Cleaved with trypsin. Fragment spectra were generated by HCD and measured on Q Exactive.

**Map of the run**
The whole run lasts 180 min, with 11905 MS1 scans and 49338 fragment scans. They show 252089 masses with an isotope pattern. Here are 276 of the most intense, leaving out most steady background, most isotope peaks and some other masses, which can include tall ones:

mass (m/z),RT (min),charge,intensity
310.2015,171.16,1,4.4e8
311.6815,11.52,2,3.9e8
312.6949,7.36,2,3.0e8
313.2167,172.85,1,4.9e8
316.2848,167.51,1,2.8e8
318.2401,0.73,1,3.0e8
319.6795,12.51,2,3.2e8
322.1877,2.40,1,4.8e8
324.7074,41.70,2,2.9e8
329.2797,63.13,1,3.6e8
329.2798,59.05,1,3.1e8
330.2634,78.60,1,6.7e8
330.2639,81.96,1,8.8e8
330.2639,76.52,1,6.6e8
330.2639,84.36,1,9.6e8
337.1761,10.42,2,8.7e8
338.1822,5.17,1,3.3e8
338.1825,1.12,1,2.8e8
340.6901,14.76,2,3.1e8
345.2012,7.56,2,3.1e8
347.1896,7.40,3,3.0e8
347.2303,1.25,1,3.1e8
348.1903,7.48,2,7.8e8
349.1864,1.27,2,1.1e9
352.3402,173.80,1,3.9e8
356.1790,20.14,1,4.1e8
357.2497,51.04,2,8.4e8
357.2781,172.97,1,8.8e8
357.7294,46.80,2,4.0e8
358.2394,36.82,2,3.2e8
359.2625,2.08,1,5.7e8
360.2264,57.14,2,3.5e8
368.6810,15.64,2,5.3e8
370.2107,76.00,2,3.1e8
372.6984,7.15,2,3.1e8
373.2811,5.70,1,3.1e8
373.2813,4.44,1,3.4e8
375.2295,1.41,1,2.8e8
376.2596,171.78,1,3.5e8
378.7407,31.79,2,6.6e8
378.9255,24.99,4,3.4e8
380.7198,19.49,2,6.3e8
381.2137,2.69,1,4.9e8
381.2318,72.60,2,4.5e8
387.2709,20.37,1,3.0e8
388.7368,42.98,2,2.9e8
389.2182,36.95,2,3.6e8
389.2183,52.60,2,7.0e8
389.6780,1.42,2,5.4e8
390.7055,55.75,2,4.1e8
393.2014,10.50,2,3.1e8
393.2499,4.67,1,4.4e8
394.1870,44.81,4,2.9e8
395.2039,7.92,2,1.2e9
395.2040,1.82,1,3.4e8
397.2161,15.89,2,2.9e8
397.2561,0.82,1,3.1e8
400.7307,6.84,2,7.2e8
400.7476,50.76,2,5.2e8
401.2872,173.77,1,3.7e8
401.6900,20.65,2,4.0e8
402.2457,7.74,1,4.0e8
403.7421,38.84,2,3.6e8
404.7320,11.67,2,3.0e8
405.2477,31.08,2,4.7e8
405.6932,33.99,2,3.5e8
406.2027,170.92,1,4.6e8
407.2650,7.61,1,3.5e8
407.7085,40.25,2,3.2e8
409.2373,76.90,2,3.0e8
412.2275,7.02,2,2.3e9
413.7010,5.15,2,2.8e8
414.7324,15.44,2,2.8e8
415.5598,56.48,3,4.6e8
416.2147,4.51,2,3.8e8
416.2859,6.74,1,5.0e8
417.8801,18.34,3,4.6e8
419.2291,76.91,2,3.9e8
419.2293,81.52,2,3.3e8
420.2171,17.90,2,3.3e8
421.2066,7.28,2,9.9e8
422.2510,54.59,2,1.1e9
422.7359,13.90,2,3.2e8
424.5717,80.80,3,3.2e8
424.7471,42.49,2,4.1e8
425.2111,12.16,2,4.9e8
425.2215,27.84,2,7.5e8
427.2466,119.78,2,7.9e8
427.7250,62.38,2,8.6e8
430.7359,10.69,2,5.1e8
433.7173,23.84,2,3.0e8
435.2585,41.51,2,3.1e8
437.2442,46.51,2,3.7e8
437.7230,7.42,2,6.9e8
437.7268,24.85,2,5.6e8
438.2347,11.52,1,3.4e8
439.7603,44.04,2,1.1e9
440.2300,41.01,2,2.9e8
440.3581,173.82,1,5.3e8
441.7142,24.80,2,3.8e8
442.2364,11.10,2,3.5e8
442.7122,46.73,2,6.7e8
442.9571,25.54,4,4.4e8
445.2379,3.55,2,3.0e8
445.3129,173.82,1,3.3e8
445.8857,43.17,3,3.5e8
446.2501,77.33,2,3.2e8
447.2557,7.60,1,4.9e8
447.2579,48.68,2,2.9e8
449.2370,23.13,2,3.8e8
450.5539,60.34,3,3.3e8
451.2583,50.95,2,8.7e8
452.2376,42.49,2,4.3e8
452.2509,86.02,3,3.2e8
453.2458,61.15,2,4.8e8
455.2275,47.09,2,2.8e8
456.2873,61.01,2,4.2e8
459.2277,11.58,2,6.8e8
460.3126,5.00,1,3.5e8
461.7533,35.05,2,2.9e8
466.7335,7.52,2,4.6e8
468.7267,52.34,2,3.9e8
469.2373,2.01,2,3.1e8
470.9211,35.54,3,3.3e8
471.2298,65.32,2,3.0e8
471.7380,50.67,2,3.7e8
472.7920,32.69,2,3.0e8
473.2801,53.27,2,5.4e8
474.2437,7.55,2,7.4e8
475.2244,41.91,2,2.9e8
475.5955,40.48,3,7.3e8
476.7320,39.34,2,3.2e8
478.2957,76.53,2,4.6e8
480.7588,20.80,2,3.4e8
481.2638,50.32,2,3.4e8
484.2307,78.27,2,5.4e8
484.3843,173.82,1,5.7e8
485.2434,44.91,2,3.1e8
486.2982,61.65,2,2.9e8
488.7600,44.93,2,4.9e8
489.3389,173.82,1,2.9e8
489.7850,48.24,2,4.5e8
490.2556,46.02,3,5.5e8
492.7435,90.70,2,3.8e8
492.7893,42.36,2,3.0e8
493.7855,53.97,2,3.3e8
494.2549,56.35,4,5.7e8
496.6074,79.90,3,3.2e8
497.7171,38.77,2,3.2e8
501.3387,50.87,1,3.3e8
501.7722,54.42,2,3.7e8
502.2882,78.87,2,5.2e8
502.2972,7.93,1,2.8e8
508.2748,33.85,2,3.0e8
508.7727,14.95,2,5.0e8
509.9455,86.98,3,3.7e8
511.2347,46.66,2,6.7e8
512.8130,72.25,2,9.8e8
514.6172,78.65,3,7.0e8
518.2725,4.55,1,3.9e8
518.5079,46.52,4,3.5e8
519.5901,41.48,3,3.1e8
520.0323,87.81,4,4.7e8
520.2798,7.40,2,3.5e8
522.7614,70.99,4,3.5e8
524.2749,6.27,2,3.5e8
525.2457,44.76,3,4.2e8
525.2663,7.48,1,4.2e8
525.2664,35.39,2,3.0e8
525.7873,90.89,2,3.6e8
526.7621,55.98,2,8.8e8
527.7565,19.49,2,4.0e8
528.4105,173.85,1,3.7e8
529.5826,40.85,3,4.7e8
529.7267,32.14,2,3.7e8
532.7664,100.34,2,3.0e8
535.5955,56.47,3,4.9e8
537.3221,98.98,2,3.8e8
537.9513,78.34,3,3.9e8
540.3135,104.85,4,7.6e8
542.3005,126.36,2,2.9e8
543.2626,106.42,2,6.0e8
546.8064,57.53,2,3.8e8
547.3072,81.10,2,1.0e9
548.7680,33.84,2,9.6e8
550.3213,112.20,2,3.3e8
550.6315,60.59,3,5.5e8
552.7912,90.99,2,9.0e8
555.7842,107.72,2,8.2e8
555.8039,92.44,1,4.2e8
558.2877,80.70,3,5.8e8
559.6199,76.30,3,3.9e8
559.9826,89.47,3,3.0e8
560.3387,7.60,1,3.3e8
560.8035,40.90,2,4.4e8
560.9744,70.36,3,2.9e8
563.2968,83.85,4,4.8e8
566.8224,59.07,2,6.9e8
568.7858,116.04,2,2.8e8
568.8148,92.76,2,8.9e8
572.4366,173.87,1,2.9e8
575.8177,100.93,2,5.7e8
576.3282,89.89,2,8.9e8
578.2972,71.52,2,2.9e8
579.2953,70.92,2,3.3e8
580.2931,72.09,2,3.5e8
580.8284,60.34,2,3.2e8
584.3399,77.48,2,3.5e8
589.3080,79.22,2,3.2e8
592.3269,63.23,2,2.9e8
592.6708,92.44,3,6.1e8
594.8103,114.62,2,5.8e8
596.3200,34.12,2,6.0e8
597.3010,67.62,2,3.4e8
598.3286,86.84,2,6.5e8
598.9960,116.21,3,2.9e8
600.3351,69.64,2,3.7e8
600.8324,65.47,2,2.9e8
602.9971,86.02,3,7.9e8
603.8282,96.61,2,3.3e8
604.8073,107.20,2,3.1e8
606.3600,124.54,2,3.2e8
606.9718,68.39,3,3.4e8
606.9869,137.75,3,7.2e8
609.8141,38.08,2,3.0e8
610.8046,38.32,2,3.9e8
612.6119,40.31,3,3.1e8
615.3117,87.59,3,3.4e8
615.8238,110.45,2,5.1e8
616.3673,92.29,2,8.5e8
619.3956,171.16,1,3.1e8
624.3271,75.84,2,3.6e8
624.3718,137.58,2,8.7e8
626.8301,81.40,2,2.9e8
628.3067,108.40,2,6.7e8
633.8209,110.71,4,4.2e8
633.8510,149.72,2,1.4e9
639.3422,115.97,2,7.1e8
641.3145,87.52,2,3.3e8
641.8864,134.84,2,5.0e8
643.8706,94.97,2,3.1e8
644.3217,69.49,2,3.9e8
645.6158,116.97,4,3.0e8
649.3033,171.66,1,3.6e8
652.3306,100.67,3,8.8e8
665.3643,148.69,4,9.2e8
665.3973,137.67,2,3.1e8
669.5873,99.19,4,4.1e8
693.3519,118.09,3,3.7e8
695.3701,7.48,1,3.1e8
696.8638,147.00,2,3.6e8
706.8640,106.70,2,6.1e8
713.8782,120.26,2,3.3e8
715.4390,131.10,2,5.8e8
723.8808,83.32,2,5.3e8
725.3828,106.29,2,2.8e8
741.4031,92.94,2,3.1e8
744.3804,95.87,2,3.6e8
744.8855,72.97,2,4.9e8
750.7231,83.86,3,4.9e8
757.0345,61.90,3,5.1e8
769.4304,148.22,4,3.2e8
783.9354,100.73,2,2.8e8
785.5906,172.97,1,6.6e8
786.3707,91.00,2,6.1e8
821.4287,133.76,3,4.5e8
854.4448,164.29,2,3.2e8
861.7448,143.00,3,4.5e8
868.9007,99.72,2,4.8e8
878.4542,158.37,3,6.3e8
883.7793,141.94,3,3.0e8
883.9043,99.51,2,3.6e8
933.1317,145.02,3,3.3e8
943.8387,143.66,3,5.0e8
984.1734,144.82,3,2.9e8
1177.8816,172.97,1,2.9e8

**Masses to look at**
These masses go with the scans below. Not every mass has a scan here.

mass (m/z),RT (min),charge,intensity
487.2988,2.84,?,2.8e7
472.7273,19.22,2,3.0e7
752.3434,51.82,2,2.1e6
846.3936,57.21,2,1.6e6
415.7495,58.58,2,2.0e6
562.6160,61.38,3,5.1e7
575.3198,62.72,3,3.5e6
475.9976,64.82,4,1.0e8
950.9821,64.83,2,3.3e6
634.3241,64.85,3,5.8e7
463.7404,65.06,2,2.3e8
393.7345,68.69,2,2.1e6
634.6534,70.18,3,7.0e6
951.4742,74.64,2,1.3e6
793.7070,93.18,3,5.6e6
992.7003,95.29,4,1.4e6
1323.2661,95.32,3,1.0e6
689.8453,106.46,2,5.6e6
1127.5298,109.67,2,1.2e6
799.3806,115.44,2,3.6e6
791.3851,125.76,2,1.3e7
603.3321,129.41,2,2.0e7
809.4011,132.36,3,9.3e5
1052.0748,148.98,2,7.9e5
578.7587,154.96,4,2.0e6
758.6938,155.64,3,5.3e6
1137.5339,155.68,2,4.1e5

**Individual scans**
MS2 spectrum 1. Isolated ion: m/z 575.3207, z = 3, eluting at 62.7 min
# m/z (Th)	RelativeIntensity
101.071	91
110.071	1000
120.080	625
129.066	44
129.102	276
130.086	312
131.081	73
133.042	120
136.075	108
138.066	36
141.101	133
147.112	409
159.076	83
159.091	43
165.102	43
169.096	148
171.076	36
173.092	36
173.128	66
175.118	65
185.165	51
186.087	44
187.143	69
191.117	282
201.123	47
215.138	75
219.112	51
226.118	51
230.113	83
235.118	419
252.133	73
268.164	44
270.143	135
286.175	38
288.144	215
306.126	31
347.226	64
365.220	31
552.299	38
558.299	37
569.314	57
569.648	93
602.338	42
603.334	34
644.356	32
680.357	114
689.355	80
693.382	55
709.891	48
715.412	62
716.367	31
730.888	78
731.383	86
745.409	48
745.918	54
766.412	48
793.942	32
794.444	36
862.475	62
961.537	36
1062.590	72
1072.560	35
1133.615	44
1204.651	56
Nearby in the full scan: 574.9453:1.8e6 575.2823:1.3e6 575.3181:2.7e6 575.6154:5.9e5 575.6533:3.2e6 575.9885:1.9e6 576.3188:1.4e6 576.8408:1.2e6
Fragment annotation:
* 147.112 = y1 +K
* 347.226 = y3 +TV
* 715.412 = y6 +RPD
* 961.537 = y8 +VF
* 1062.590 = y9 +T
* 1133.615 = y10 +A
* 1204.651 = y11 +A
* 709.891 = y13(2+) +TL
* 745.409 = y14(2+) +A
* 793.942 = y15(2+) +P
* 235.118 = b2 +HP
* 862.475 = b9
* 689.355 = b13(2+)
* 129.102 = y1-H2O
* 130.086 = y1-NH3
* 558.299 = y10-H2O(2+)
* 288.144 = b3-H2O
* 644.356 = b7-H2O
* 680.357 = b13-H2O(2+)
* 730.888 = b14-H2O(2+)
* 731.383 = b14-NH3(2+)
* 569.314 = prec-H2O(3+)
* 569.648 = prec-NH3(3+)
* 141.101 = int(PA-CO)
* 169.096 = int(PA)
* 173.092 = int(AT)
* 173.128 = int(TV-CO)
* 187.143 = int(TL-CO)
* 201.123 = int(TV)
* 215.138 = int(TL)
* 252.133 = int(PAT-H2O)
* 268.164 = int(ATL-H2O)
* 270.143 = int(PAT)
* 286.175 = int(ATL)
* 110.071 = immonium H
* 120.080 = immonium F
* 794.444 = y15(2+) M+1
Putative IDs:
#1 HPATLAATVFRPDTVK [very high, 99%]

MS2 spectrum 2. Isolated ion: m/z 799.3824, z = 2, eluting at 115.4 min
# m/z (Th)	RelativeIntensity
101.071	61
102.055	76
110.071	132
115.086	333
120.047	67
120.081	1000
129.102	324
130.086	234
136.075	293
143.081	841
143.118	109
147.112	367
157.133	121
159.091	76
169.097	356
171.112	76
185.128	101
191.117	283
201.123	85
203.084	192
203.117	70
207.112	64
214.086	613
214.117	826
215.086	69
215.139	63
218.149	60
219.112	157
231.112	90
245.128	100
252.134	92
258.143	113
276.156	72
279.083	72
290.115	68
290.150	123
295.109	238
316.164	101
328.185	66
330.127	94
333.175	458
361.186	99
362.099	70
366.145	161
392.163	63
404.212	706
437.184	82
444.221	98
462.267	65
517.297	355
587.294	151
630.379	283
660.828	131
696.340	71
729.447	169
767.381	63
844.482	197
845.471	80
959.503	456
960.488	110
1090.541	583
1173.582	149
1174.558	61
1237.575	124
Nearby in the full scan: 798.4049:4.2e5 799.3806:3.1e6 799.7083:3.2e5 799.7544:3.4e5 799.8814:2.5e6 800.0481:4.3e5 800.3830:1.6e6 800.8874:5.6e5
Fragment annotation:
* 147.112 = y1 +K
* 276.156 = y2 +E
* 333.175 = y3 +G
* 404.212 = y4 +A
* 517.297 = y5 +L
* 630.379 = y6 +L
* 729.447 = y7 +V
* 844.482 = y8 +D
* 959.503 = y9 +D
* 1090.541 = y10 +M
* 1237.575 = y11 +M[+15.9949]
* 143.081 = b2 +AA
* 214.117 = b3 +A
* 361.186 = b4 +F
* 129.102 = y1-H2O
* 130.086 = y1-NH3
* 258.143 = y2-H2O
* 1173.582 = y11-CH4SO
* 444.221 = b5-CH4SO
* 115.086 = a2
* 767.381 = prec-CH4SO(2+)
* 157.133 = int(LA-CO)
* 185.128 = int(LA)
* 191.117 = int(AF-CO)
* 219.112 = int(AF)
* 279.083 = int(M[+15.9949]M)
* 290.150 = int(AAF)
* 295.109 = int(FM[+15.9949])
* 328.185 = int(DVL)
* 330.127 = int(DDV)
* 362.099 = int(MDD)
* 366.145 = int(AFM[+15.9949])
* 437.184 = int(AAFM[+15.9949])
* 102.055 = immonium E
* 120.081 = immonium F
Putative IDs:
#1 AAAFM[+15.9949]MDDVLLAGEK [very high, 98%]

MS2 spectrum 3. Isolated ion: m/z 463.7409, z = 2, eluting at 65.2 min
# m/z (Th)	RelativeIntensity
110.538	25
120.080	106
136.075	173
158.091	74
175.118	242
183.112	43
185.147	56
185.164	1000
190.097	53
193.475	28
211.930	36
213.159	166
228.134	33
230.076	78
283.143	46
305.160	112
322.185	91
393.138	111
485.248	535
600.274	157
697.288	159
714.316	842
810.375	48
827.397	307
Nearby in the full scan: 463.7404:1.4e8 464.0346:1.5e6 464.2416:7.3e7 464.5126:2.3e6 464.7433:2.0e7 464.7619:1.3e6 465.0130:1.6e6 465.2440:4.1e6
Fragment annotation:
* 175.118 = y1 +R
* 322.185 = y2 +F
* 485.248 = y3 +Y
* 600.274 = y4 +D
* 714.316 = y5 +N
* 827.397 = y6 +L
* 213.159 = b2 +VL
* 158.091 = y1-NH3
* 305.160 = y2-NH3
* 697.288 = y5-NH3
* 810.375 = y6-NH3
* 185.164 = a2
* 228.134 = int(LN)
* 230.076 = int(ND)
* 393.138 = int(NDY)
* 120.080 = immonium F
* 136.075 = immonium Y
Putative IDs:
#1 VLNDYFR [very high, 99%]

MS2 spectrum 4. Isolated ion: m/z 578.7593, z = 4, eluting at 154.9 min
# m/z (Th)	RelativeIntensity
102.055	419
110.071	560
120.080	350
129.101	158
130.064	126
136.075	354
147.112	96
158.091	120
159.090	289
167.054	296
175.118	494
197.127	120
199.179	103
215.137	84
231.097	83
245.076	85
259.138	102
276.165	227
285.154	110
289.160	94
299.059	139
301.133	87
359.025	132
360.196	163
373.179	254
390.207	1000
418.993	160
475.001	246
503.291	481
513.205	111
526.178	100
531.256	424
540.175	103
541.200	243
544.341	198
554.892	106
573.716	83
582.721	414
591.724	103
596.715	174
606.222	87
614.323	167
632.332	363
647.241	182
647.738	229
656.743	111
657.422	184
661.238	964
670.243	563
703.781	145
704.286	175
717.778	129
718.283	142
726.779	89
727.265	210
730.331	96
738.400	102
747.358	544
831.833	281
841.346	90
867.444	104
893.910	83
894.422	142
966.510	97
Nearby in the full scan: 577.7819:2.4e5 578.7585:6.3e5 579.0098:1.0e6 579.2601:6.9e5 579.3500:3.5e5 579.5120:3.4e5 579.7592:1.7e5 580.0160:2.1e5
Fragment annotation:
* 175.118 = y1 +R
* 276.165 = y2 +T
* 390.207 = y3 +N
* 503.291 = y4 +L
* 632.332 = y5 +E
* 747.358 = y6 +D
* 670.243 = b11(2+)
* 726.779 = b12(2+) +I
* 158.091 = y1-NH3
* 259.138 = y2-NH3
* 373.179 = y3-NH3
* 614.323 = y5-H2O
* 730.331 = y6-NH3
* 541.200 = b4-H2O
* 540.175 = b9-H2O(2+)
* 596.715 = b10-H2O(2+)
* 661.238 = b11-H2O(2+)
* 717.778 = b12-H2O(2+)
* 831.833 = b14-H2O(2+)
* 102.055 = a1
* 231.097 = a2
* 245.076 = int(DE)
* 110.071 = immonium H
* 136.075 = immonium Y
* 159.090 = immonium W
* 718.283 = b12-H2O(2+) M+1
Putative IDs:
#1 EEYHADAGWIEIIDELNTR with a calcium ion in place of two protons (+37.947 Da); the site is not settled [low, 40%]

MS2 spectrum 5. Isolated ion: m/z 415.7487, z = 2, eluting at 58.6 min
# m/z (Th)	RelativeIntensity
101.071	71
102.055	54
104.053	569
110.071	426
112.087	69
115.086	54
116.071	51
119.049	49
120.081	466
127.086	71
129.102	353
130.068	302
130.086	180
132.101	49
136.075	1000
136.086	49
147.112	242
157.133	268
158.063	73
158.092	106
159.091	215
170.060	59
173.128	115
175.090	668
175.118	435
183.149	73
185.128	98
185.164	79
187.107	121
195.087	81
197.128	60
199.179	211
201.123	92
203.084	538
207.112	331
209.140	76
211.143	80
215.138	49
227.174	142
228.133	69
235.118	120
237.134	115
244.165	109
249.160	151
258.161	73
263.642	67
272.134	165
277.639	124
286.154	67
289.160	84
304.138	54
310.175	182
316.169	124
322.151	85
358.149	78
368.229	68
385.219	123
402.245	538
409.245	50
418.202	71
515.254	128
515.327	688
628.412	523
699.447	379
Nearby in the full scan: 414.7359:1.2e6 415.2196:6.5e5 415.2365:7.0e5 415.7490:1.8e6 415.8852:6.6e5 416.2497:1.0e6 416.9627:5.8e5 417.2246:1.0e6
Fragment annotation:
* 175.118 = y1 +R
* 289.160 = y2 +N
* 402.245 = y3 +L
* 515.327 = y4 +I
* 628.412 = y5 +I
* 699.447 = y6 +A
* 203.084 = b2 +MA
* 316.169 = b3 +I
* 158.092 = y1-NH3
* 272.134 = y2-NH3
* 385.219 = y3-NH3
* 175.090 = a2
* 157.133 = int(AI-CO)
* 185.128 = int(AI)
* 199.179 = int(II-CO)
* 227.174 = int(II)
* 228.133 = int(LN)
* 104.053 = immonium M
* 112.087 = immonium R-NH3
Putative IDs:
#1 MAIILNR [very high, 99%]

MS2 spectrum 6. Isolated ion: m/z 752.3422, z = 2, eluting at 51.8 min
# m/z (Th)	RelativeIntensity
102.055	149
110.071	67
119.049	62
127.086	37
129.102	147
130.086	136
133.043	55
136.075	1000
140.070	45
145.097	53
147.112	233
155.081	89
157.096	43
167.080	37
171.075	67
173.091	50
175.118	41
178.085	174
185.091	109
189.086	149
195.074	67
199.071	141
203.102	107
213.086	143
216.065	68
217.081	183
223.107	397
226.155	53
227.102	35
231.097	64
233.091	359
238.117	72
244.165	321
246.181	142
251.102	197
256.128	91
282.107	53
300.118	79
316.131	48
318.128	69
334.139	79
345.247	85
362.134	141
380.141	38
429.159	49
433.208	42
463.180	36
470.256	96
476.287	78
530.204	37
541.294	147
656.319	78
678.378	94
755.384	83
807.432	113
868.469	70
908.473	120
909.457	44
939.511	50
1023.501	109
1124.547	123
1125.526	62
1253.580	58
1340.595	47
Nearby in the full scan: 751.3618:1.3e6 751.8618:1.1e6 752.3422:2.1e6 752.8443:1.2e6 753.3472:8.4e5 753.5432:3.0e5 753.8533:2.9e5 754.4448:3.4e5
Fragment annotation:
* 147.112 = y1 +K
* 246.181 = y2 +V
* 345.247 = y3 +V
* 476.287 = y4 +M
* 678.378 = y6 +TT
* 807.432 = y7 +E
* 908.473 = y8 +T
* 1023.501 = y9 +D
* 1124.547 = y10 +T
* 1253.580 = y11 +E
* 251.102 = b2 +YS
* 380.141 = b3 +E
* 129.102 = y1-H2O
* 130.086 = y1-NH3
* 233.091 = b2-H2O
* 362.134 = b3-H2O
* 463.180 = b4-H2O
* 223.107 = a2
* 185.091 = int(TT-H2O)
* 189.086 = int(SE-CO)
* 199.071 = int(SE-H2O)
* 203.102 = int(TT)
* 213.086 = int(ET-H2O)
* 217.081 = int(SE)
* 231.097 = int(ET)
* 300.118 = int(SET-H2O)
* 316.131 = int(TTM-H2O)
* 318.128 = int(SET)
* 334.139 = int(TTM)
* 433.208 = int(TTMV)
* 102.055 = immonium E
* 136.075 = immonium Y
Putative IDs:
#1 YSETDTETTMVVK [very high, 99%]

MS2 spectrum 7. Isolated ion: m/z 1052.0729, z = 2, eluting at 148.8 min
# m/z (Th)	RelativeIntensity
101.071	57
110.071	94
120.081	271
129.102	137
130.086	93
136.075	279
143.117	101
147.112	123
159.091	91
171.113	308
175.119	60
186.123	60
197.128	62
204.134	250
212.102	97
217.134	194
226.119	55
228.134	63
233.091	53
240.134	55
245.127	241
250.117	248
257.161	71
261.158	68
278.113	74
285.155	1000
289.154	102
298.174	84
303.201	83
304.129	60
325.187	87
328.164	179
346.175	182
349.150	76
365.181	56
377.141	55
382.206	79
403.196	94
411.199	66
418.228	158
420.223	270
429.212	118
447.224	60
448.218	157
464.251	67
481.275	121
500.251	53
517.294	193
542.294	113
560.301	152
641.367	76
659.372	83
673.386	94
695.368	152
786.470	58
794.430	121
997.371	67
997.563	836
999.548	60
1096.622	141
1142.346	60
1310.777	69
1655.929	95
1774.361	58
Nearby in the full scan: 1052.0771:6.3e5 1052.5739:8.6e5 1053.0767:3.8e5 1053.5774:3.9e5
Fragment annotation:
* 147.112 = y1 +K
* 204.134 = y2 +G
* 303.201 = y3 +V
* 418.228 = y4 +D
* 517.294 = y5 +V
* 673.386 = y7 +GV
* 786.470 = y8 +L
* 997.563 = y10 +PN
* 1096.622 = y11 +V
* 1655.929 = y16
* 171.113 = b2 +VA
* 285.155 = b3 +N
* 448.218 = b4 +Y
* 129.102 = y1-H2O
* 130.086 = y1-NH3
* 186.123 = y2-H2O
* 143.117 = a2
* 257.161 = a3
* 420.223 = a4
* 197.128 = int(VP)
* 212.102 = int(PN)
* 217.134 = int(PF-CO)
* 228.134 = int(NL)
* 245.127 = int(PF)
* 250.117 = int(NY-CO)
* 278.113 = int(NY)
* 325.187 = int(PNL)
* 328.164 = int(PFT-H2O)
* 346.175 = int(PFT)
* 349.150 = int(ANY)
* 382.206 = int(PNLG)
* 447.224 = int(PFTT)
* 481.275 = int(PNLGV)
* 659.372 = int(PFTTLV)
* 120.081 = immonium F
* 136.075 = immonium Y
Putative IDs:
#1 VANYPFTTLVPNLGVVDVGK [very high, 99%]

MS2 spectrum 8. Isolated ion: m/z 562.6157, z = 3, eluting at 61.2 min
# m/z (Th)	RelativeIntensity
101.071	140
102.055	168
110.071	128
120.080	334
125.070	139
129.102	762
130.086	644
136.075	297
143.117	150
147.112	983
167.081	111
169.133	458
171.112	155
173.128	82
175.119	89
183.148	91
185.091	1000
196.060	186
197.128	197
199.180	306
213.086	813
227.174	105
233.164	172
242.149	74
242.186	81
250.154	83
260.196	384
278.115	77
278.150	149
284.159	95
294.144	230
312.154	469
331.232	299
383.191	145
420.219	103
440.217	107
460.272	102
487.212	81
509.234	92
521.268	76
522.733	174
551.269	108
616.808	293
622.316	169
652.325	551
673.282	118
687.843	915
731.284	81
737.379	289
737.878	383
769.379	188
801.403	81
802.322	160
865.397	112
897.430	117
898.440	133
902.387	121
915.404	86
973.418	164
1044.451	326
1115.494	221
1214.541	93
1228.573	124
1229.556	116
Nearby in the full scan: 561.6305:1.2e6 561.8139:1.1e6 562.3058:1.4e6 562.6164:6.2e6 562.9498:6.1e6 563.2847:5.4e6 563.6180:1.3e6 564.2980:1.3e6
Fragment annotation:
* 147.112 = y1 +K
* 260.196 = y2 +L
* 331.232 = y3 +A
* 460.272 = y4 +E
* 616.808 = y11(2+)
* 652.325 = y12(2+) +A
* 687.843 = y13(2+) +A
* 737.379 = y14(2+) +V
* 213.086 = b2 +DP
* 312.154 = b3 +V
* 383.191 = b4 +A
* 129.102 = y1-H2O
* 130.086 = y1-NH3
* 242.186 = y2-H2O
* 294.144 = b3-H2O
* 185.091 = a2
* 284.159 = a3
* 143.117 = int(VA-CO)
* 169.133 = int(PV-CO)
* 171.112 = int(VA)
* 197.128 = int(PV)
* 242.149 = int(VAA)
* 102.055 = immonium E
* 737.878 = y14(2+) M+1
Putative IDs:
#1 DPVAAGSRDDEIEALK [very high, 99%]

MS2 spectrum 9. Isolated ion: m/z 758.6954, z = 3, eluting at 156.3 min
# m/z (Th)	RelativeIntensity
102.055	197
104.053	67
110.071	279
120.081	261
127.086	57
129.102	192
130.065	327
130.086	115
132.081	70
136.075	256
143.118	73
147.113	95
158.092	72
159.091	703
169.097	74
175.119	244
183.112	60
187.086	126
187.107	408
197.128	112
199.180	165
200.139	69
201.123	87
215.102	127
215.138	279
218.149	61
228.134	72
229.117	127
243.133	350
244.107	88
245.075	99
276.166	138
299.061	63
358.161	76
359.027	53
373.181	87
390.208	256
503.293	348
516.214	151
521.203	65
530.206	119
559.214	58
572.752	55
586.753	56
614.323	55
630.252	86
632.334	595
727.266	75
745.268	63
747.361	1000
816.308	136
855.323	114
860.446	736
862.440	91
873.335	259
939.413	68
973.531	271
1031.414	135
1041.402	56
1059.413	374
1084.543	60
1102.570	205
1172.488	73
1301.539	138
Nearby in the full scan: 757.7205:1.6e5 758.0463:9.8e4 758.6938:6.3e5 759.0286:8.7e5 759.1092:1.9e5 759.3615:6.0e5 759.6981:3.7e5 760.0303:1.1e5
Fragment annotation:
* 175.119 = y1 +R
* 276.166 = y2 +T
* 390.208 = y3 +N
* 503.293 = y4 +L
* 632.334 = y5 +E
* 747.361 = y6 +D
* 860.446 = y7 +I
* 973.531 = y8 +I
* 1102.570 = y9 +E
* 559.214 = b4
* 630.252 = b5 +A
* 816.308 = b7 +DA
* 873.335 = b8 +G
* 1059.413 = b9 +W
* 530.206 = b9(2+)
* 1172.488 = b10 +I
* 586.753 = b10(2+)
* 1301.539 = b11 +E
* 158.092 = y1-NH3
* 373.181 = y3-NH3
* 614.323 = y5-H2O
* 727.266 = b6-H2O
* 855.323 = b8-H2O
* 1041.402 = b9-H2O
* 521.203 = b9-H2O(2+)
* 102.055 = a1
* 1031.414 = a9
* 200.139 = int(LN-CO)
* 201.123 = int(ID-CO)
* 215.138 = int(IE-CO)
* 228.134 = int(LN)
* 229.117 = int(ID)
* 243.133 = int(IE)
* 244.107 = int(GW)
* 245.075 = int(DE)
* 358.161 = int(IDE)
* 110.071 = immonium H
* 136.075 = immonium Y
* 159.091 = immonium W
Putative IDs:
#1 EEYHADAGWIEIIDELNTR [very high, 99%]

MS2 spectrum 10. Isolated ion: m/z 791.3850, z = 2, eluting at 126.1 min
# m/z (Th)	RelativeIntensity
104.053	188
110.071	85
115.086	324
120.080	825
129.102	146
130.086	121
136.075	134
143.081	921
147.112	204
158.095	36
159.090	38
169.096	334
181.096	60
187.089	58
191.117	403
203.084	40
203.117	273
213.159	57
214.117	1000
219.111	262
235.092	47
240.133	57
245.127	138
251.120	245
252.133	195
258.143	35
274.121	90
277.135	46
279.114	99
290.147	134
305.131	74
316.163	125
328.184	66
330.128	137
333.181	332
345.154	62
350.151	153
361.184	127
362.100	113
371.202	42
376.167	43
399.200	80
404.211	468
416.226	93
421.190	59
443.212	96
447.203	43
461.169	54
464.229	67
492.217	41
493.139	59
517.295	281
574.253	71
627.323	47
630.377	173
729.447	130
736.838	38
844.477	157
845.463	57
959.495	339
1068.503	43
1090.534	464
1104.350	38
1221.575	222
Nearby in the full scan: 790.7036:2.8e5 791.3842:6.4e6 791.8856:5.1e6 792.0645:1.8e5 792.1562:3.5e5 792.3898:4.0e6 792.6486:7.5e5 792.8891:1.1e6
Relative to scan 2, the neutral mass is about 15.99 Da lighter. The peaks in common include that scan's y1, y4, y5, y6, y7, y8, y9 and y10. Shifted by that mass: scan 2's y11 to 1221.575.
Fragment annotation:
* 147.112 = y1 +K
* 404.211 = y4 +AGE
* 517.295 = y5 +L
* 630.377 = y6 +L
* 729.447 = y7 +V
* 844.477 = y8 +D
* 959.495 = y9 +D
* 1090.534 = y10 +M
* 1221.575 = y11 +M
* 143.081 = b2 +AA
* 214.117 = b3 +A
* 361.184 = b4 +F
* 129.102 = y1-H2O
* 130.086 = y1-NH3
* 258.143 = y2-H2O
* 115.086 = a2
* 191.117 = int(AF-CO)
* 213.159 = int(VL)
* 219.111 = int(AF)
* 251.120 = int(FM-CO)
* 279.114 = int(FM)
* 290.147 = int(AAF)
* 328.184 = int(DVL)
* 330.128 = int(DDV)
* 350.151 = int(AFM)
* 362.100 = int(MDD)
* 421.190 = int(AAFM)
* 443.212 = int(DDVL)
* 461.169 = int(MDDV)
* 493.139 = int(MMDD)
* 104.053 = immonium M
* 120.080 = immonium F
Putative IDs:
#1 AAAFMMDDVLLAGEK [very high, 99%]

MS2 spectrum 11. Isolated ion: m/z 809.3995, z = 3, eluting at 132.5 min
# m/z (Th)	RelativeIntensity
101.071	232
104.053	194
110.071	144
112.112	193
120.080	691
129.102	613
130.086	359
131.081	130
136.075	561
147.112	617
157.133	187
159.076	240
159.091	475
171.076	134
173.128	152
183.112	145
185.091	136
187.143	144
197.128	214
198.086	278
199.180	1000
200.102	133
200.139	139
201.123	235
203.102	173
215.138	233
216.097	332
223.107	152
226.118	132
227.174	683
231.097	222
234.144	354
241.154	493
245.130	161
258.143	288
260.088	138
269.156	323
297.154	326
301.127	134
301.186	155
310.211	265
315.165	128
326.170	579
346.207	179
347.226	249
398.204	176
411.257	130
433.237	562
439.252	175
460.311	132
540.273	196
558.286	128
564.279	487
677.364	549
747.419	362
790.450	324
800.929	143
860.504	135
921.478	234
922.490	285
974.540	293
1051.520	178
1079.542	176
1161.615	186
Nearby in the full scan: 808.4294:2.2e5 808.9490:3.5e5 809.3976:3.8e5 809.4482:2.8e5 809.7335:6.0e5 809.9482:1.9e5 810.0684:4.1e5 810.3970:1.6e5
Fragment annotation:
* 147.112 = y1 +K
* 346.207 = y3 +AQ
* 433.237 = y4 +S
* 564.279 = y5 +M
* 677.364 = y6 +I
* 790.450 = y7 +L
* 921.478 = y8 +M
* 1079.542 = y10 +SA
* 540.273 = y10(2+)
* 216.097 = b3 +GGT
* 315.165 = b4 +V
* 558.286 = b7 +TAA
* 129.102 = y1-H2O
* 130.086 = y1-NH3
* 258.143 = y2-NH3
* 198.086 = b3-H2O
* 297.154 = b4-H2O
* 398.204 = b5-H2O
* 260.088 = int(SDG)
* 101.071 = immonium Q
* 104.053 = immonium M
Putative IDs:
#1 GGTVTAATSSALSDGASAMLIMSAQK [moderate, 75%]
#2 GGTVTAATSSALSDGASAMLIM[+15.9949]AAQK [very low, 10%]
Another sequence also explains some of the peaks.

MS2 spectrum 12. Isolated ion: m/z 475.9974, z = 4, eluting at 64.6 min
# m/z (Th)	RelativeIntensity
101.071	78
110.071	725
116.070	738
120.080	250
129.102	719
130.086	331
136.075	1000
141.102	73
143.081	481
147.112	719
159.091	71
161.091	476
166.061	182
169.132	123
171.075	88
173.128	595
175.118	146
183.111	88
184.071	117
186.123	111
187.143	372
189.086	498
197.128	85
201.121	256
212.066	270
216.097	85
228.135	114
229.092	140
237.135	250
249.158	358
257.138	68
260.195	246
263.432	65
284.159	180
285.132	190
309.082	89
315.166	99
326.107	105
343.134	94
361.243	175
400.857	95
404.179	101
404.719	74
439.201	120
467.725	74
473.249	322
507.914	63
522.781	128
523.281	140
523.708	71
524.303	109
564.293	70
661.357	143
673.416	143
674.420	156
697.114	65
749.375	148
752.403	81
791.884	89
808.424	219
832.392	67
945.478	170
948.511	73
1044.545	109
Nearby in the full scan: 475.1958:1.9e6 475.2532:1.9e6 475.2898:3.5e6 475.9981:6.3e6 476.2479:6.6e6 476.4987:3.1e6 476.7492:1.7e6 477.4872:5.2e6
Fragment annotation:
* 147.112 = y1 +K
* 260.195 = y2 +L
* 361.243 = y3 +T
* 524.303 = y4 +Y
* 661.357 = y5 +H
* 808.424 = y6 +F
* 404.719 = y6(2+)
* 945.478 = y7 +H
* 473.249 = y7(2+)
* 1044.545 = y8 +V
* 522.781 = y8(2+)
* 189.086 = b2 +ST
* 129.102 = y1-H2O
* 130.086 = y1-NH3
* 791.884 = y13-NH3(2+)
* 171.075 = b2-H2O
* 284.159 = b3-H2O
* 161.091 = a2
* 228.135 = int(IN)
* 229.092 = int(NN)
* 237.135 = int(VH)
* 257.138 = int(HF-CO)
* 285.132 = int(HF)
* 343.134 = int(NNN)
* 110.071 = immonium H
* 120.080 = immonium F
* 136.075 = immonium Y
* 523.281 = y8(2+) M+1
Putative IDs:
#1 STINNNNVVHFHYTLK [very high, 99%]

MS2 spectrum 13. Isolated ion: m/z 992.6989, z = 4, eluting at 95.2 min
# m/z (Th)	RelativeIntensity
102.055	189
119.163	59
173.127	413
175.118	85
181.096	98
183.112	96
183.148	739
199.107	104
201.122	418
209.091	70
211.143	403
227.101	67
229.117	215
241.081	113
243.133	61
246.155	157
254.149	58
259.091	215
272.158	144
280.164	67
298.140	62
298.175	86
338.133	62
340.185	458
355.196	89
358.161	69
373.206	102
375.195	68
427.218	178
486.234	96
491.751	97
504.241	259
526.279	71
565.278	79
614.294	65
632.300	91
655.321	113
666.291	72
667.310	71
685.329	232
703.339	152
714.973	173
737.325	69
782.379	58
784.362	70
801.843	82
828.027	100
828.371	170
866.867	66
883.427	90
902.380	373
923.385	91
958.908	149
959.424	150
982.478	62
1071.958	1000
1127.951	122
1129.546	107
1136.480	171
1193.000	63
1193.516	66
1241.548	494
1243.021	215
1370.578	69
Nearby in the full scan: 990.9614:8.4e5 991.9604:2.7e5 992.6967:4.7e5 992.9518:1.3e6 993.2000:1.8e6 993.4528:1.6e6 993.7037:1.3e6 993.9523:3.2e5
Fragment annotation:
* 175.118 = y1 +R
* 246.155 = y2 +A
* 375.195 = y3 +E
* 902.380 = y8
* 666.291 = y12(2+)
* 737.325 = y14(2+) +AA
* 801.843 = y15(2+) +E
* 923.385 = y17(2+) +NE
* 958.908 = y18(2+) +A
* 1071.958 = y20(2+) +PE
* 714.973 = y20(3+)
* 1136.480 = y21(2+) +E
* 1193.000 = y22(2+) +I
* 1241.548 = y23(2+) +P
* 828.027 = y23(3+)
* 1370.578 = y25(2+) +EE
* 201.122 = b2 +TV
* 272.158 = b3 +A
* 373.206 = b4 +T
* 504.241 = b5 +M
* 632.300 = b6 +Q
* 703.339 = b7 +A
* 1129.546 = b11
* 1127.951 = y21-NH3(2+)
* 183.112 = b2-H2O
* 254.149 = b3-H2O
* 355.196 = b4-H2O
* 486.234 = b5-H2O
* 614.294 = b6-H2O
* 685.329 = b7-H2O
* 782.379 = b8-H2O
* 883.427 = b9-H2O
* 982.478 = b10-H2O
* 173.127 = a2
* 181.096 = int(PT-H2O)
* 183.148 = int(PI-CO)
* 199.107 = int(PT)
* 209.091 = int(EP-H2O)
* 211.143 = int(PI)
* 227.101 = int(EP)
* 229.117 = int(VE)
* 241.081 = int(EE-H2O)
* 243.133 = int(IE)
* 259.091 = int(EE)
* 280.164 = int(PTV-H2O)
* 298.140 = int(PEA)
* 298.175 = int(PTV)
* 340.185 = int(EPI)
* 358.161 = int(EVE)
* 427.218 = int(PTVE)
* 526.279 = int(PTVEV)
* 655.321 = int(PTVEVE)
* 102.055 = immonium E
Putative IDs:
#1 TVATMQAPTVEVEEPIEPEANEEAAGTRDPEGDEEAR [very high, 99%]

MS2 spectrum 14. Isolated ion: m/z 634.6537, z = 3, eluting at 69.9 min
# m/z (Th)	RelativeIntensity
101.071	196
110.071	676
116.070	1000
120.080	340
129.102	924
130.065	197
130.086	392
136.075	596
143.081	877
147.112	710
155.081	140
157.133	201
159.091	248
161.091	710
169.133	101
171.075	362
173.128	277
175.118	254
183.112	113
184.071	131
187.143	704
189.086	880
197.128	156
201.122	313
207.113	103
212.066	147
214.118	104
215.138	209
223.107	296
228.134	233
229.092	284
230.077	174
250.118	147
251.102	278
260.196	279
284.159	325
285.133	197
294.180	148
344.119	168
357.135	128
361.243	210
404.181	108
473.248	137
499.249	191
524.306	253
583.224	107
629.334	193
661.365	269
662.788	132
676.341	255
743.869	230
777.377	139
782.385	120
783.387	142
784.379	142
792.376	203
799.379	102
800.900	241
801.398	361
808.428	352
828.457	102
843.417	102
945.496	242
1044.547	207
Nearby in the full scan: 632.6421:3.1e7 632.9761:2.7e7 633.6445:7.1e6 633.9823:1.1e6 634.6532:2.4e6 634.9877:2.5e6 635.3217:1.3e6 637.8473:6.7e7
Against scan 12, this peptide measures about 0.98 Da heavier. The peaks in common include that scan's y2, y3, y4, y5, y6, y7, y7(2+) and y8.
Fragment annotation:
* 147.112 = y1 +K
* 260.196 = y2 +L
* 361.243 = y3 +T
* 524.306 = y4 +Y
* 661.365 = y5 +H
* 808.428 = y6 +F
* 945.496 = y7 +H
* 473.248 = y7(2+)
* 1044.547 = y8 +V
* 629.334 = y10(2+) +NV
* 743.869 = y12(2+) +NN[+0.9840]
* 800.900 = y13(2+) +N
* 189.086 = b2 +ST
* 129.102 = y1-H2O
* 130.086 = y1-NH3
* 792.376 = y13-NH3(2+)
* 171.075 = b2-H2O
* 284.159 = b3-H2O
* 161.091 = a2
* 187.143 = int(TI-CO)
* 197.128 = int(TI-H2O)
* 214.118 = int(NV)
* 215.138 = int(TI)
* 228.134 = int(IN)
* 229.092 = int(NN)
* 230.077 = int(NN[+0.9840])
* 285.133 = int(HF)
* 344.119 = int(NNN[+0.9840])
* 110.071 = immonium H
* 120.080 = immonium F
* 136.075 = immonium Y
* 801.398 = y13(2+) M+1
Putative IDs:
#1 STINNN[+0.9840]NVVHFHYTLK [low, 55%]
#2 STINN[+0.9840]NNVVHFHYTLK [very low, 30%]
#3 STINNNN[+0.9840]VVHFHYTLK [very low, 10%]
Same sequence; the site is what is uncertain.

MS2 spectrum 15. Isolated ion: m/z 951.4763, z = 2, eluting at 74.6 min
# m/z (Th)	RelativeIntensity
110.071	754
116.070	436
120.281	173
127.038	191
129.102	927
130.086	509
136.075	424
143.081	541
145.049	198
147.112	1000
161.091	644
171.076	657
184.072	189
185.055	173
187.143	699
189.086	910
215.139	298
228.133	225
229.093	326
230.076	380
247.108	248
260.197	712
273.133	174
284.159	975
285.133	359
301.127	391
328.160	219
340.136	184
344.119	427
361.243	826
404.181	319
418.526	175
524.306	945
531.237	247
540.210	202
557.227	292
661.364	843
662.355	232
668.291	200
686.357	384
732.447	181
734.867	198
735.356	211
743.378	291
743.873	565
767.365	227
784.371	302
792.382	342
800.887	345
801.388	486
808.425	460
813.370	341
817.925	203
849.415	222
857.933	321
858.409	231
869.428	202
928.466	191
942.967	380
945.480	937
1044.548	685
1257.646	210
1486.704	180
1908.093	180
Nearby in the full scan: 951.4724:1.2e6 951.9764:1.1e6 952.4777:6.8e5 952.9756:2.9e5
Against scan 12, the neutral mass is about 0.98 Da heavier. The peaks in common include scan 12's y1, y2, y3, y4, y5, y6, y7 and y8.
Fragment annotation:
* 147.112 = y1 +K
* 260.197 = y2 +L
* 361.243 = y3 +T
* 524.306 = y4 +Y
* 661.364 = y5 +H
* 808.425 = y6 +F
* 945.480 = y7 +H
* 1044.548 = y8 +V
* 1257.646 = y10 +NV
* 686.357 = y11(2+) +N
* 743.378 = y12(2+) +N
* 800.887 = y13(2+) +N[+0.9840]
* 189.086 = b2 +ST
* 531.237 = b5 +IN[+0.9840]N
* 129.102 = y1-H2O
* 130.086 = y1-NH3
* 928.466 = y7-NH3
* 734.867 = y12-NH3(2+)
* 792.382 = y13-NH3(2+)
* 171.076 = b2-H2O
* 284.159 = b3-H2O
* 813.370 = b14-NH3(2+)
* 869.428 = b15-H2O(2+)
* 161.091 = a2
* 942.967 = prec-NH3(2+)
* 187.143 = int(TI-CO)
* 215.139 = int(TI)
* 229.093 = int(NN)
* 230.076 = int(N[+0.9840]N)
* 273.133 = int(HY-CO)
* 285.133 = int(HF)
* 301.127 = int(HY)
* 328.160 = int(NNV)
* 344.119 = int(N[+0.9840]NN)
* 110.071 = immonium H
* 136.075 = immonium Y
* 801.388 = y13(2+) M+1
Putative IDs:
#1 STIN[+0.9840]NNNVVHFHYTLK [low, 55%]
#2 STINN[+0.9840]NNVVHFHYTLK [low, 40%]
Same sequence; the site is what is uncertain.

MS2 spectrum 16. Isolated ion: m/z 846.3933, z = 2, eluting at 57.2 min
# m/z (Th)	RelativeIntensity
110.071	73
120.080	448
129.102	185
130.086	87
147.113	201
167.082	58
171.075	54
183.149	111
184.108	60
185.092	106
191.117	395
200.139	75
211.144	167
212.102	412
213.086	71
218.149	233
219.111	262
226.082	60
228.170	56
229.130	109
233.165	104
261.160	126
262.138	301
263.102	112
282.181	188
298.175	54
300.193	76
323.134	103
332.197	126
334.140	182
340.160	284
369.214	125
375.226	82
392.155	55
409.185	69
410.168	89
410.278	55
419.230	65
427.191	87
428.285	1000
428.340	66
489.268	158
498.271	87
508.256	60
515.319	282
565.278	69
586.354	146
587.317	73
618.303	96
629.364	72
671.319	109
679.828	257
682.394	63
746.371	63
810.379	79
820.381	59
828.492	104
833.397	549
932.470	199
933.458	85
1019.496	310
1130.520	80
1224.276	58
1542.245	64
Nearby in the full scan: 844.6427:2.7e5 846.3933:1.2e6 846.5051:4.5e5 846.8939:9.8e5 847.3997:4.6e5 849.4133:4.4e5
Fragment annotation:
* 147.113 = y1 +K
* 262.138 = y2 +D
* 375.226 = y3 +I
* 489.268 = y4 +N
* 618.303 = y5 +E
* 746.371 = y6 +Q
* 833.397 = y7 +S
* 932.470 = y8 +V
* 1019.496 = y9 +S
* 679.828 = y12(2+) +PNQ
* 219.111 = b2 +AF
* 334.140 = b3 +D
* 129.102 = y1-H2O
* 130.086 = y1-NH3
* 1130.520 = y10-NH3
* 565.278 = y10-H2O(2+)
* 671.319 = y12-NH3(2+)
* 191.117 = a2
* 340.160 = int(PNQ)
* 427.191 = int(PNQS)
* 120.080 = immonium F
Putative IDs:
#1 AFDPNQSVSQENIDK [very high, 99%]

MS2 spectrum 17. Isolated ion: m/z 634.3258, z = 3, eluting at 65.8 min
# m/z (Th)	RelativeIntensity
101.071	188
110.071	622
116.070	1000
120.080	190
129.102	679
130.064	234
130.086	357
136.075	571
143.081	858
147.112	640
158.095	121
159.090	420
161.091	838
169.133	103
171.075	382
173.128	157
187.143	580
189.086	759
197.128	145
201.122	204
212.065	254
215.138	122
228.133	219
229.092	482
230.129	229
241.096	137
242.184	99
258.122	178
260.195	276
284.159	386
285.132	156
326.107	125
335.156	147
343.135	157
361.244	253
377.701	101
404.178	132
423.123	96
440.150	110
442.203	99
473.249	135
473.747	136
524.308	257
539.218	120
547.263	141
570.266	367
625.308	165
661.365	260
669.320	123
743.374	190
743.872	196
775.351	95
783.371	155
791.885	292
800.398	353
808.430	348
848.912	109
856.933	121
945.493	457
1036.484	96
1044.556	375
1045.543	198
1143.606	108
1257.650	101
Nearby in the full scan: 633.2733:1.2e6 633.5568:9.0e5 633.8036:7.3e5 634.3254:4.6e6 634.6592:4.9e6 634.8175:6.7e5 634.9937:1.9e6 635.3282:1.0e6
The same neutral mass as scan 12, in a different charge state. Shared peaks include scan 12's y2, y3, y4, y5, y6, y7, y7(2+) and y8.
Fragment annotation:
* 147.112 = y1 +K
* 260.195 = y2 +L
* 361.244 = y3 +T
* 524.308 = y4 +Y
* 661.365 = y5 +H
* 808.430 = y6 +F
* 945.493 = y7 +H
* 473.249 = y7(2+)
* 1044.556 = y8 +V
* 1143.606 = y9 +V
* 1257.650 = y10 +N
* 743.374 = y12(2+) +NN
* 800.398 = y13(2+) +N
* 856.933 = y14(2+) +I
* 189.086 = b2 +ST
* 547.263 = b10(2+)
* 129.102 = y1-H2O
* 130.086 = y1-NH3
* 242.184 = y2-H2O
* 791.885 = y13-NH3(2+)
* 171.075 = b2-H2O
* 284.159 = b3-H2O
* 161.091 = a2
* 187.143 = int(TI-CO)
* 197.128 = int(TI-H2O)
* 215.138 = int(TI)
* 228.133 = int(IN)
* 229.092 = int(NN)
* 285.132 = int(HF)
* 343.135 = int(NNN)
* 442.203 = int(NNNV)
* 110.071 = immonium H
* 120.080 = immonium F
* 136.075 = immonium Y
* 473.747 = y7(2+) M+1
* 743.872 = y12(2+) M+1
Putative IDs:
#1 STINNNNVVHFHYTLK [very high, 99%]

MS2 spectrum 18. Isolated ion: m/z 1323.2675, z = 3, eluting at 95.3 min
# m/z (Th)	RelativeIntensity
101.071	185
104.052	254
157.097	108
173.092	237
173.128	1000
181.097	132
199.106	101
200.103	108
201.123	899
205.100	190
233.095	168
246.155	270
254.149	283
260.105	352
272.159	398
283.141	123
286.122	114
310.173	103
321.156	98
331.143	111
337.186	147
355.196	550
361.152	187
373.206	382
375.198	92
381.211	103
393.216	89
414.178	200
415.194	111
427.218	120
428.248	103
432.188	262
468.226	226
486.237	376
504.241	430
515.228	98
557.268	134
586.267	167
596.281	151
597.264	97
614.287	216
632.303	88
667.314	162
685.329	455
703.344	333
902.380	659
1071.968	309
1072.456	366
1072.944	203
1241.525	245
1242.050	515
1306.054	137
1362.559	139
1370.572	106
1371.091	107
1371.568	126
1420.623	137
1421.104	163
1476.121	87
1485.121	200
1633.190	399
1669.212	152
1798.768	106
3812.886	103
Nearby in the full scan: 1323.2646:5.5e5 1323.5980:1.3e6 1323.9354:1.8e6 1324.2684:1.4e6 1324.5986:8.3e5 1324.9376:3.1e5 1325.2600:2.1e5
The same neutral mass as scan 13, at another charge and at about the same time. Shared peaks include that scan's b6, b7, y2, y3, y8, y20(2+), y23(2+) and y25(2+).
Fragment annotation:
* 246.155 = y2 +AR
* 375.198 = y3 +E
* 902.380 = y8
* 1071.968 = y20(2+)
* 1241.525 = y23(2+) +PIE
* 1306.054 = y24(2+) +E
* 1370.572 = y25(2+) +E
* 201.123 = b2 +TV
* 272.159 = b3 +A
* 373.206 = b4 +T
* 504.241 = b5 +M
* 632.303 = b6 +Q
* 703.344 = b7 +A
* 1476.121 = y27-NH3(2+)
* 254.149 = b3-H2O
* 355.196 = b4-H2O
* 486.237 = b5-H2O
* 614.287 = b6-H2O
* 685.329 = b7-H2O
* 173.128 = a2
* 173.092 = int(AT)
* 181.097 = int(PT-H2O)
* 199.106 = int(PT)
* 200.103 = int(QA)
* 205.100 = int(TM-CO)
* 233.095 = int(TM)
* 260.105 = int(MQ)
* 331.143 = int(MQA)
* 361.152 = int(TMQ)
* 427.218 = int(PTVE)
* 432.188 = int(ATMQ)
* 101.071 = immonium Q
* 104.052 = immonium M
Putative IDs:
#1 TVATMQAPTVEVEEPIEPEANEEAAGTRDPEGDEEAR [high, 90%]

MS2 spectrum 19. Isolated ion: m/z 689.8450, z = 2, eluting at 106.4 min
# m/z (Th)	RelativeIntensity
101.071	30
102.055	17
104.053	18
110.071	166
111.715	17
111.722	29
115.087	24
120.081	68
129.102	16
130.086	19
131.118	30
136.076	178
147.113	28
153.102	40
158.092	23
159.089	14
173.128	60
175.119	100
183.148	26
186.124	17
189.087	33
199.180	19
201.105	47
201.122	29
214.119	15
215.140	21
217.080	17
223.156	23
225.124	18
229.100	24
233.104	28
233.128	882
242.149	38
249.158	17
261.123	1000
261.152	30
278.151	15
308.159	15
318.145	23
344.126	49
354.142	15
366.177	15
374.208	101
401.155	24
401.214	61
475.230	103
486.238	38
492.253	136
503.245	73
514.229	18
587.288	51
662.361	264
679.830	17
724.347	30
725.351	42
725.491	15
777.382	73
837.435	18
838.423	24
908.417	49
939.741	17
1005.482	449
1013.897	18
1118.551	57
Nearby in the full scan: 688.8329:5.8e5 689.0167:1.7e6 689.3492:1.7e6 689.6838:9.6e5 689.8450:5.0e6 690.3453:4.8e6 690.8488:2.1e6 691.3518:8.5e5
Fragment annotation:
* 175.119 = y1 +R
* 492.253 = y4 +PGY
* 662.361 = y6 +GL
* 777.382 = y7 +D
* 908.417 = y8 +M
* 1005.482 = y9 +P
* 503.245 = y9(2+)
* 1118.551 = y10 +L
* 261.123 = b2 +PY
* 374.208 = b3 +L
* 158.092 = y1-NH3
* 475.230 = y4-NH3
* 233.128 = a2
* 201.105 = int(PM-CO)
* 229.100 = int(PM)
* 318.145 = int(PGY)
* 344.126 = int(PMD)
* 514.229 = int(PMDGL)
* 104.053 = immonium M
* 136.076 = immonium Y
Putative IDs:
#1 PYLPMDGLPGYR [very high, 99%]

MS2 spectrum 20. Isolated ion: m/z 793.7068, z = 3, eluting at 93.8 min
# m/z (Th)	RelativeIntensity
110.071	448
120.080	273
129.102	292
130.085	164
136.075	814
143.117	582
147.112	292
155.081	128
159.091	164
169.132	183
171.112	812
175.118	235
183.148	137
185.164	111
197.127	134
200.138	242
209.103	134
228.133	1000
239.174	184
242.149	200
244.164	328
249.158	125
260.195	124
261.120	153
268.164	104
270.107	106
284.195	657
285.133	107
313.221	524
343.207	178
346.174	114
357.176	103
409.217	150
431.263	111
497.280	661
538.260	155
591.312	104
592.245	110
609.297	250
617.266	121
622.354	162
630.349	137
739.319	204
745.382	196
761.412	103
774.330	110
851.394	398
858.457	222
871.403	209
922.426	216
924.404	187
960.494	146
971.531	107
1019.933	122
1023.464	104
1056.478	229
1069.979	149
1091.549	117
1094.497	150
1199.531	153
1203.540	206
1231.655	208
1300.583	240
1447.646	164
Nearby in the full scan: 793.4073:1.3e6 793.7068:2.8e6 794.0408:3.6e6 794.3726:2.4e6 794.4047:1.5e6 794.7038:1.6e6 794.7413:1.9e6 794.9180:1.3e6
Fragment annotation:
* 147.112 = y1 +K
* 591.312 = y5
* 761.412 = y7 +AV
* 242.149 = b3 +AGI
* 617.266 = b13(2+)
* 774.330 = b16(2+) +WGA
* 129.102 = y1-H2O
* 130.085 = y1-NH3
* 110.071 = immonium H
* 159.091 = immonium W
Putative IDs:
#1 AGISAGSHNHGEDWGAAAVE[+14.0157]MAVK [very low, 30%]

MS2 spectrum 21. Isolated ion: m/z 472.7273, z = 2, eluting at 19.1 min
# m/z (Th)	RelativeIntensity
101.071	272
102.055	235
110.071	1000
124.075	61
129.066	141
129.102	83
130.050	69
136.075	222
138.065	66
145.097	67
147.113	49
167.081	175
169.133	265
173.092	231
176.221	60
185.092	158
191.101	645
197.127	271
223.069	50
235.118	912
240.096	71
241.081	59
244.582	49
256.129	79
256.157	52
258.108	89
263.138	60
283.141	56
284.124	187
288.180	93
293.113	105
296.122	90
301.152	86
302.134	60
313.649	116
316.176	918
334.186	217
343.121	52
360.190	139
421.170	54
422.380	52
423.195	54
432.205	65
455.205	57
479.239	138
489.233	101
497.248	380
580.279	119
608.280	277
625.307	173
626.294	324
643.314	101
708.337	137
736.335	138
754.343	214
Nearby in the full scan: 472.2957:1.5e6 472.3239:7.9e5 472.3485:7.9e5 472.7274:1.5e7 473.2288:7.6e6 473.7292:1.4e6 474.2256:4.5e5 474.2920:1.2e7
Fragment annotation:
* 191.101 = y2 +TA
* 235.118 = b2 +HP
* 334.186 = b3 +V
* 497.248 = b4 +Y
* 626.294 = b5 +E
* 313.649 = b5(2+)
* 754.343 = b6 +Q
* 173.092 = y2-H2O
* 301.152 = y3-H2O
* 302.134 = y3-NH3
* 316.176 = b3-H2O
* 479.239 = b4-H2O
* 608.280 = b5-H2O
* 736.335 = b6-H2O
* 169.133 = int(PV-CO)
* 197.127 = int(PV)
* 240.096 = int(EQ-H2O)
* 258.108 = int(EQ)
* 263.138 = int(VY)
* 293.113 = int(YE)
* 360.190 = int(PVY)
* 421.170 = int(YEQ)
* 489.233 = int(PVYE)
* 101.071 = immonium Q
* 102.055 = immonium E
* 110.071 = immonium H
* 136.075 = immonium Y
Putative IDs:
#1 HPVYEQTA [very high, 98%]

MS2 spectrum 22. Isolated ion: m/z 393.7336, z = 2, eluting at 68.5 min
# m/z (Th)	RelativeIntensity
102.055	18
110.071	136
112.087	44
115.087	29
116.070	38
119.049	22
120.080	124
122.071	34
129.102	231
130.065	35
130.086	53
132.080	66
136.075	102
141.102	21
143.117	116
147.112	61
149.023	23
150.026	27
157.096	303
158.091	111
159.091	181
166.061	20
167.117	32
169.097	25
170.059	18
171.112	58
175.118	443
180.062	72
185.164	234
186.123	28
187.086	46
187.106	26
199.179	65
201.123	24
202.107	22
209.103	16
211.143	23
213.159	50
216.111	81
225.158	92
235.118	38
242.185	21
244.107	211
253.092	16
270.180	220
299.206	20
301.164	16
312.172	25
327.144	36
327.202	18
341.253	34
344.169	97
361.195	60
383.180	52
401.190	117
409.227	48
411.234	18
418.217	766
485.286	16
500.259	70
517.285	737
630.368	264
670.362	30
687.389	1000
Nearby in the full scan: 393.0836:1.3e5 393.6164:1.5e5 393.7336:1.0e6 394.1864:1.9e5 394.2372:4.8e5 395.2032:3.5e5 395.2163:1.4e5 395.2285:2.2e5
Fragment annotation:
* 175.118 = y1 +R
* 361.195 = y2 +W
* 418.217 = y3 +G
* 517.285 = y4 +V
* 630.368 = y5 +L
* 687.389 = y6 +G
* 157.096 = b2 +VG
* 270.180 = b3 +L
* 158.091 = y1-NH3
* 344.169 = y2-NH3
* 401.190 = y3-NH3
* 500.259 = y4-NH3
* 670.362 = y6-NH3
* 129.102 = a2
* 242.185 = a3
* 143.117 = int(GL-CO)
* 171.112 = int(GL)
* 185.164 = int(LV-CO)
* 213.159 = int(LV)
* 216.111 = int(GW-CO)
* 244.107 = int(GW)
* 327.202 = int(GLVG)
* 112.087 = immonium R-NH3
* 159.091 = immonium W
Putative IDs:
#1 VGLVGWR [very high, 99%]

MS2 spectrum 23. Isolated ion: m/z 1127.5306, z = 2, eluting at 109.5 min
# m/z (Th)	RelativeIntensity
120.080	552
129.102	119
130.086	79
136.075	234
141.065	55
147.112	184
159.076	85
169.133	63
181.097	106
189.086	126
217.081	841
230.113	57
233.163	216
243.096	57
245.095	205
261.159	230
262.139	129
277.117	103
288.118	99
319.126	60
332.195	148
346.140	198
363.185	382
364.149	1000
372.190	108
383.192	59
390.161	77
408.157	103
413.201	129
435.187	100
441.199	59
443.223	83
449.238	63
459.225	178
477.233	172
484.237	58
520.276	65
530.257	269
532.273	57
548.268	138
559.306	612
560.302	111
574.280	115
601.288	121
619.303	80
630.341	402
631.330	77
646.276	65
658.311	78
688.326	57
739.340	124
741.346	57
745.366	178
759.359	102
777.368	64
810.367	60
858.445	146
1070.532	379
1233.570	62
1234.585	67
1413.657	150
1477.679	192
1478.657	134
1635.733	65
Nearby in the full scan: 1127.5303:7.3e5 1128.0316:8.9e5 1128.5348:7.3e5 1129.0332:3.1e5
Fragment annotation:
* 147.112 = y1 +K
* 262.139 = y2 +D
* 363.185 = y3 +T
* 559.306 = y5 +PV
* 630.341 = y6 +A
* 745.366 = y7 +D
* 858.445 = y8 +I
* 1070.532 = y10 +PD
* 1477.679 = y13 +PM[+15.9949]Y
* 739.340 = y13(2+)
* 1635.733 = y15 +GT
* 217.081 = b2 +SE
* 364.149 = b3 +F
* 477.233 = b4 +L
* 548.268 = b5 +A
* 619.303 = b6 +A
* 777.368 = b8 +GT
* 129.102 = y1-H2O
* 130.086 = y1-NH3
* 346.140 = b3-H2O
* 459.225 = b4-H2O
* 530.257 = b5-H2O
* 601.288 = b6-H2O
* 658.311 = b7-H2O
* 759.359 = b8-H2O
* 189.086 = a2
* 449.238 = a4
* 520.276 = a5
* 141.065 = int(GT-H2O)
* 159.076 = int(GT)
* 230.113 = int(AGT)
* 233.163 = int(FL-CO)
* 245.095 = int(PM[+15.9949])
* 261.159 = int(FL)
* 277.117 = int(EF)
* 332.195 = int(FLA)
* 383.192 = int(DAPV)
* 408.157 = int(PM[+15.9949]Y)
* 413.201 = int(PVTD)
* 441.199 = int(PDID)
* 120.080 = immonium F
* 136.075 = immonium Y
Putative IDs:
#1 SEFLAAGTPM[+15.9949]YPDIDAPVTDK [very high, 99%]

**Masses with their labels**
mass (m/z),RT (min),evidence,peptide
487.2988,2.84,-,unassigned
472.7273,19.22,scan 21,HPVYEQTA
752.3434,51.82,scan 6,YSETDTETTMVVK
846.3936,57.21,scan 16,AFDPNQSVSQENIDK
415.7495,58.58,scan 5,MAIILNR
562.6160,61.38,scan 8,DPVAAGSRDDEIEALK
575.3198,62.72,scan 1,HPATLAATVFRPDTVK
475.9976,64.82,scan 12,STINNNNVVHFHYTLK
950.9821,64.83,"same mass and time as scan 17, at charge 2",STINNNNVVHFHYTLK
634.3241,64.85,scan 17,STINNNNVVHFHYTLK
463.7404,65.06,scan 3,VLNDYFR
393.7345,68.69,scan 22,VGLVGWR
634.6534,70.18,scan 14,STINNN[+0.9840]NVVHFHYTLK (site uncertain)
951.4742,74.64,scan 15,STIN[+0.9840]NNNVVHFHYTLK (site uncertain)
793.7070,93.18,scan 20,AGISAGSHNHGEDWGAAAVE[+14.0157]MAVK (only a guess)
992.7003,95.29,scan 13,TVATMQAPTVEVEEPIEPEANEEAAGTRDPEGDEEAR
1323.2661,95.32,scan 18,TVATMQAPTVEVEEPIEPEANEEAAGTRDPEGDEEAR
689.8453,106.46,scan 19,PYLPMDGLPGYR
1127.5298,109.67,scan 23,SEFLAAGTPM[+15.9949]YPDIDAPVTDK
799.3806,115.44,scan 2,AAAFM[+15.9949]MDDVLLAGEK
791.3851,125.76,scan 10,AAAFMMDDVLLAGEK
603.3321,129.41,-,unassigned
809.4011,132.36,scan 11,GGTVTAATSSALSDGASAMLIMSAQK (uncertain)
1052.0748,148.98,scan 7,VANYPFTTLVPNLGVVDVGK
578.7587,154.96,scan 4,"EEYHADAGWIEIIDELNTR and a calcium ion in place of two protons (+37.947 Da), position not fixed by the fragments (only a guess)"
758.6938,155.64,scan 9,EEYHADAGWIEIIDELNTR
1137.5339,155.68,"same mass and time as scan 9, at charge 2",EEYHADAGWIEIIDELNTR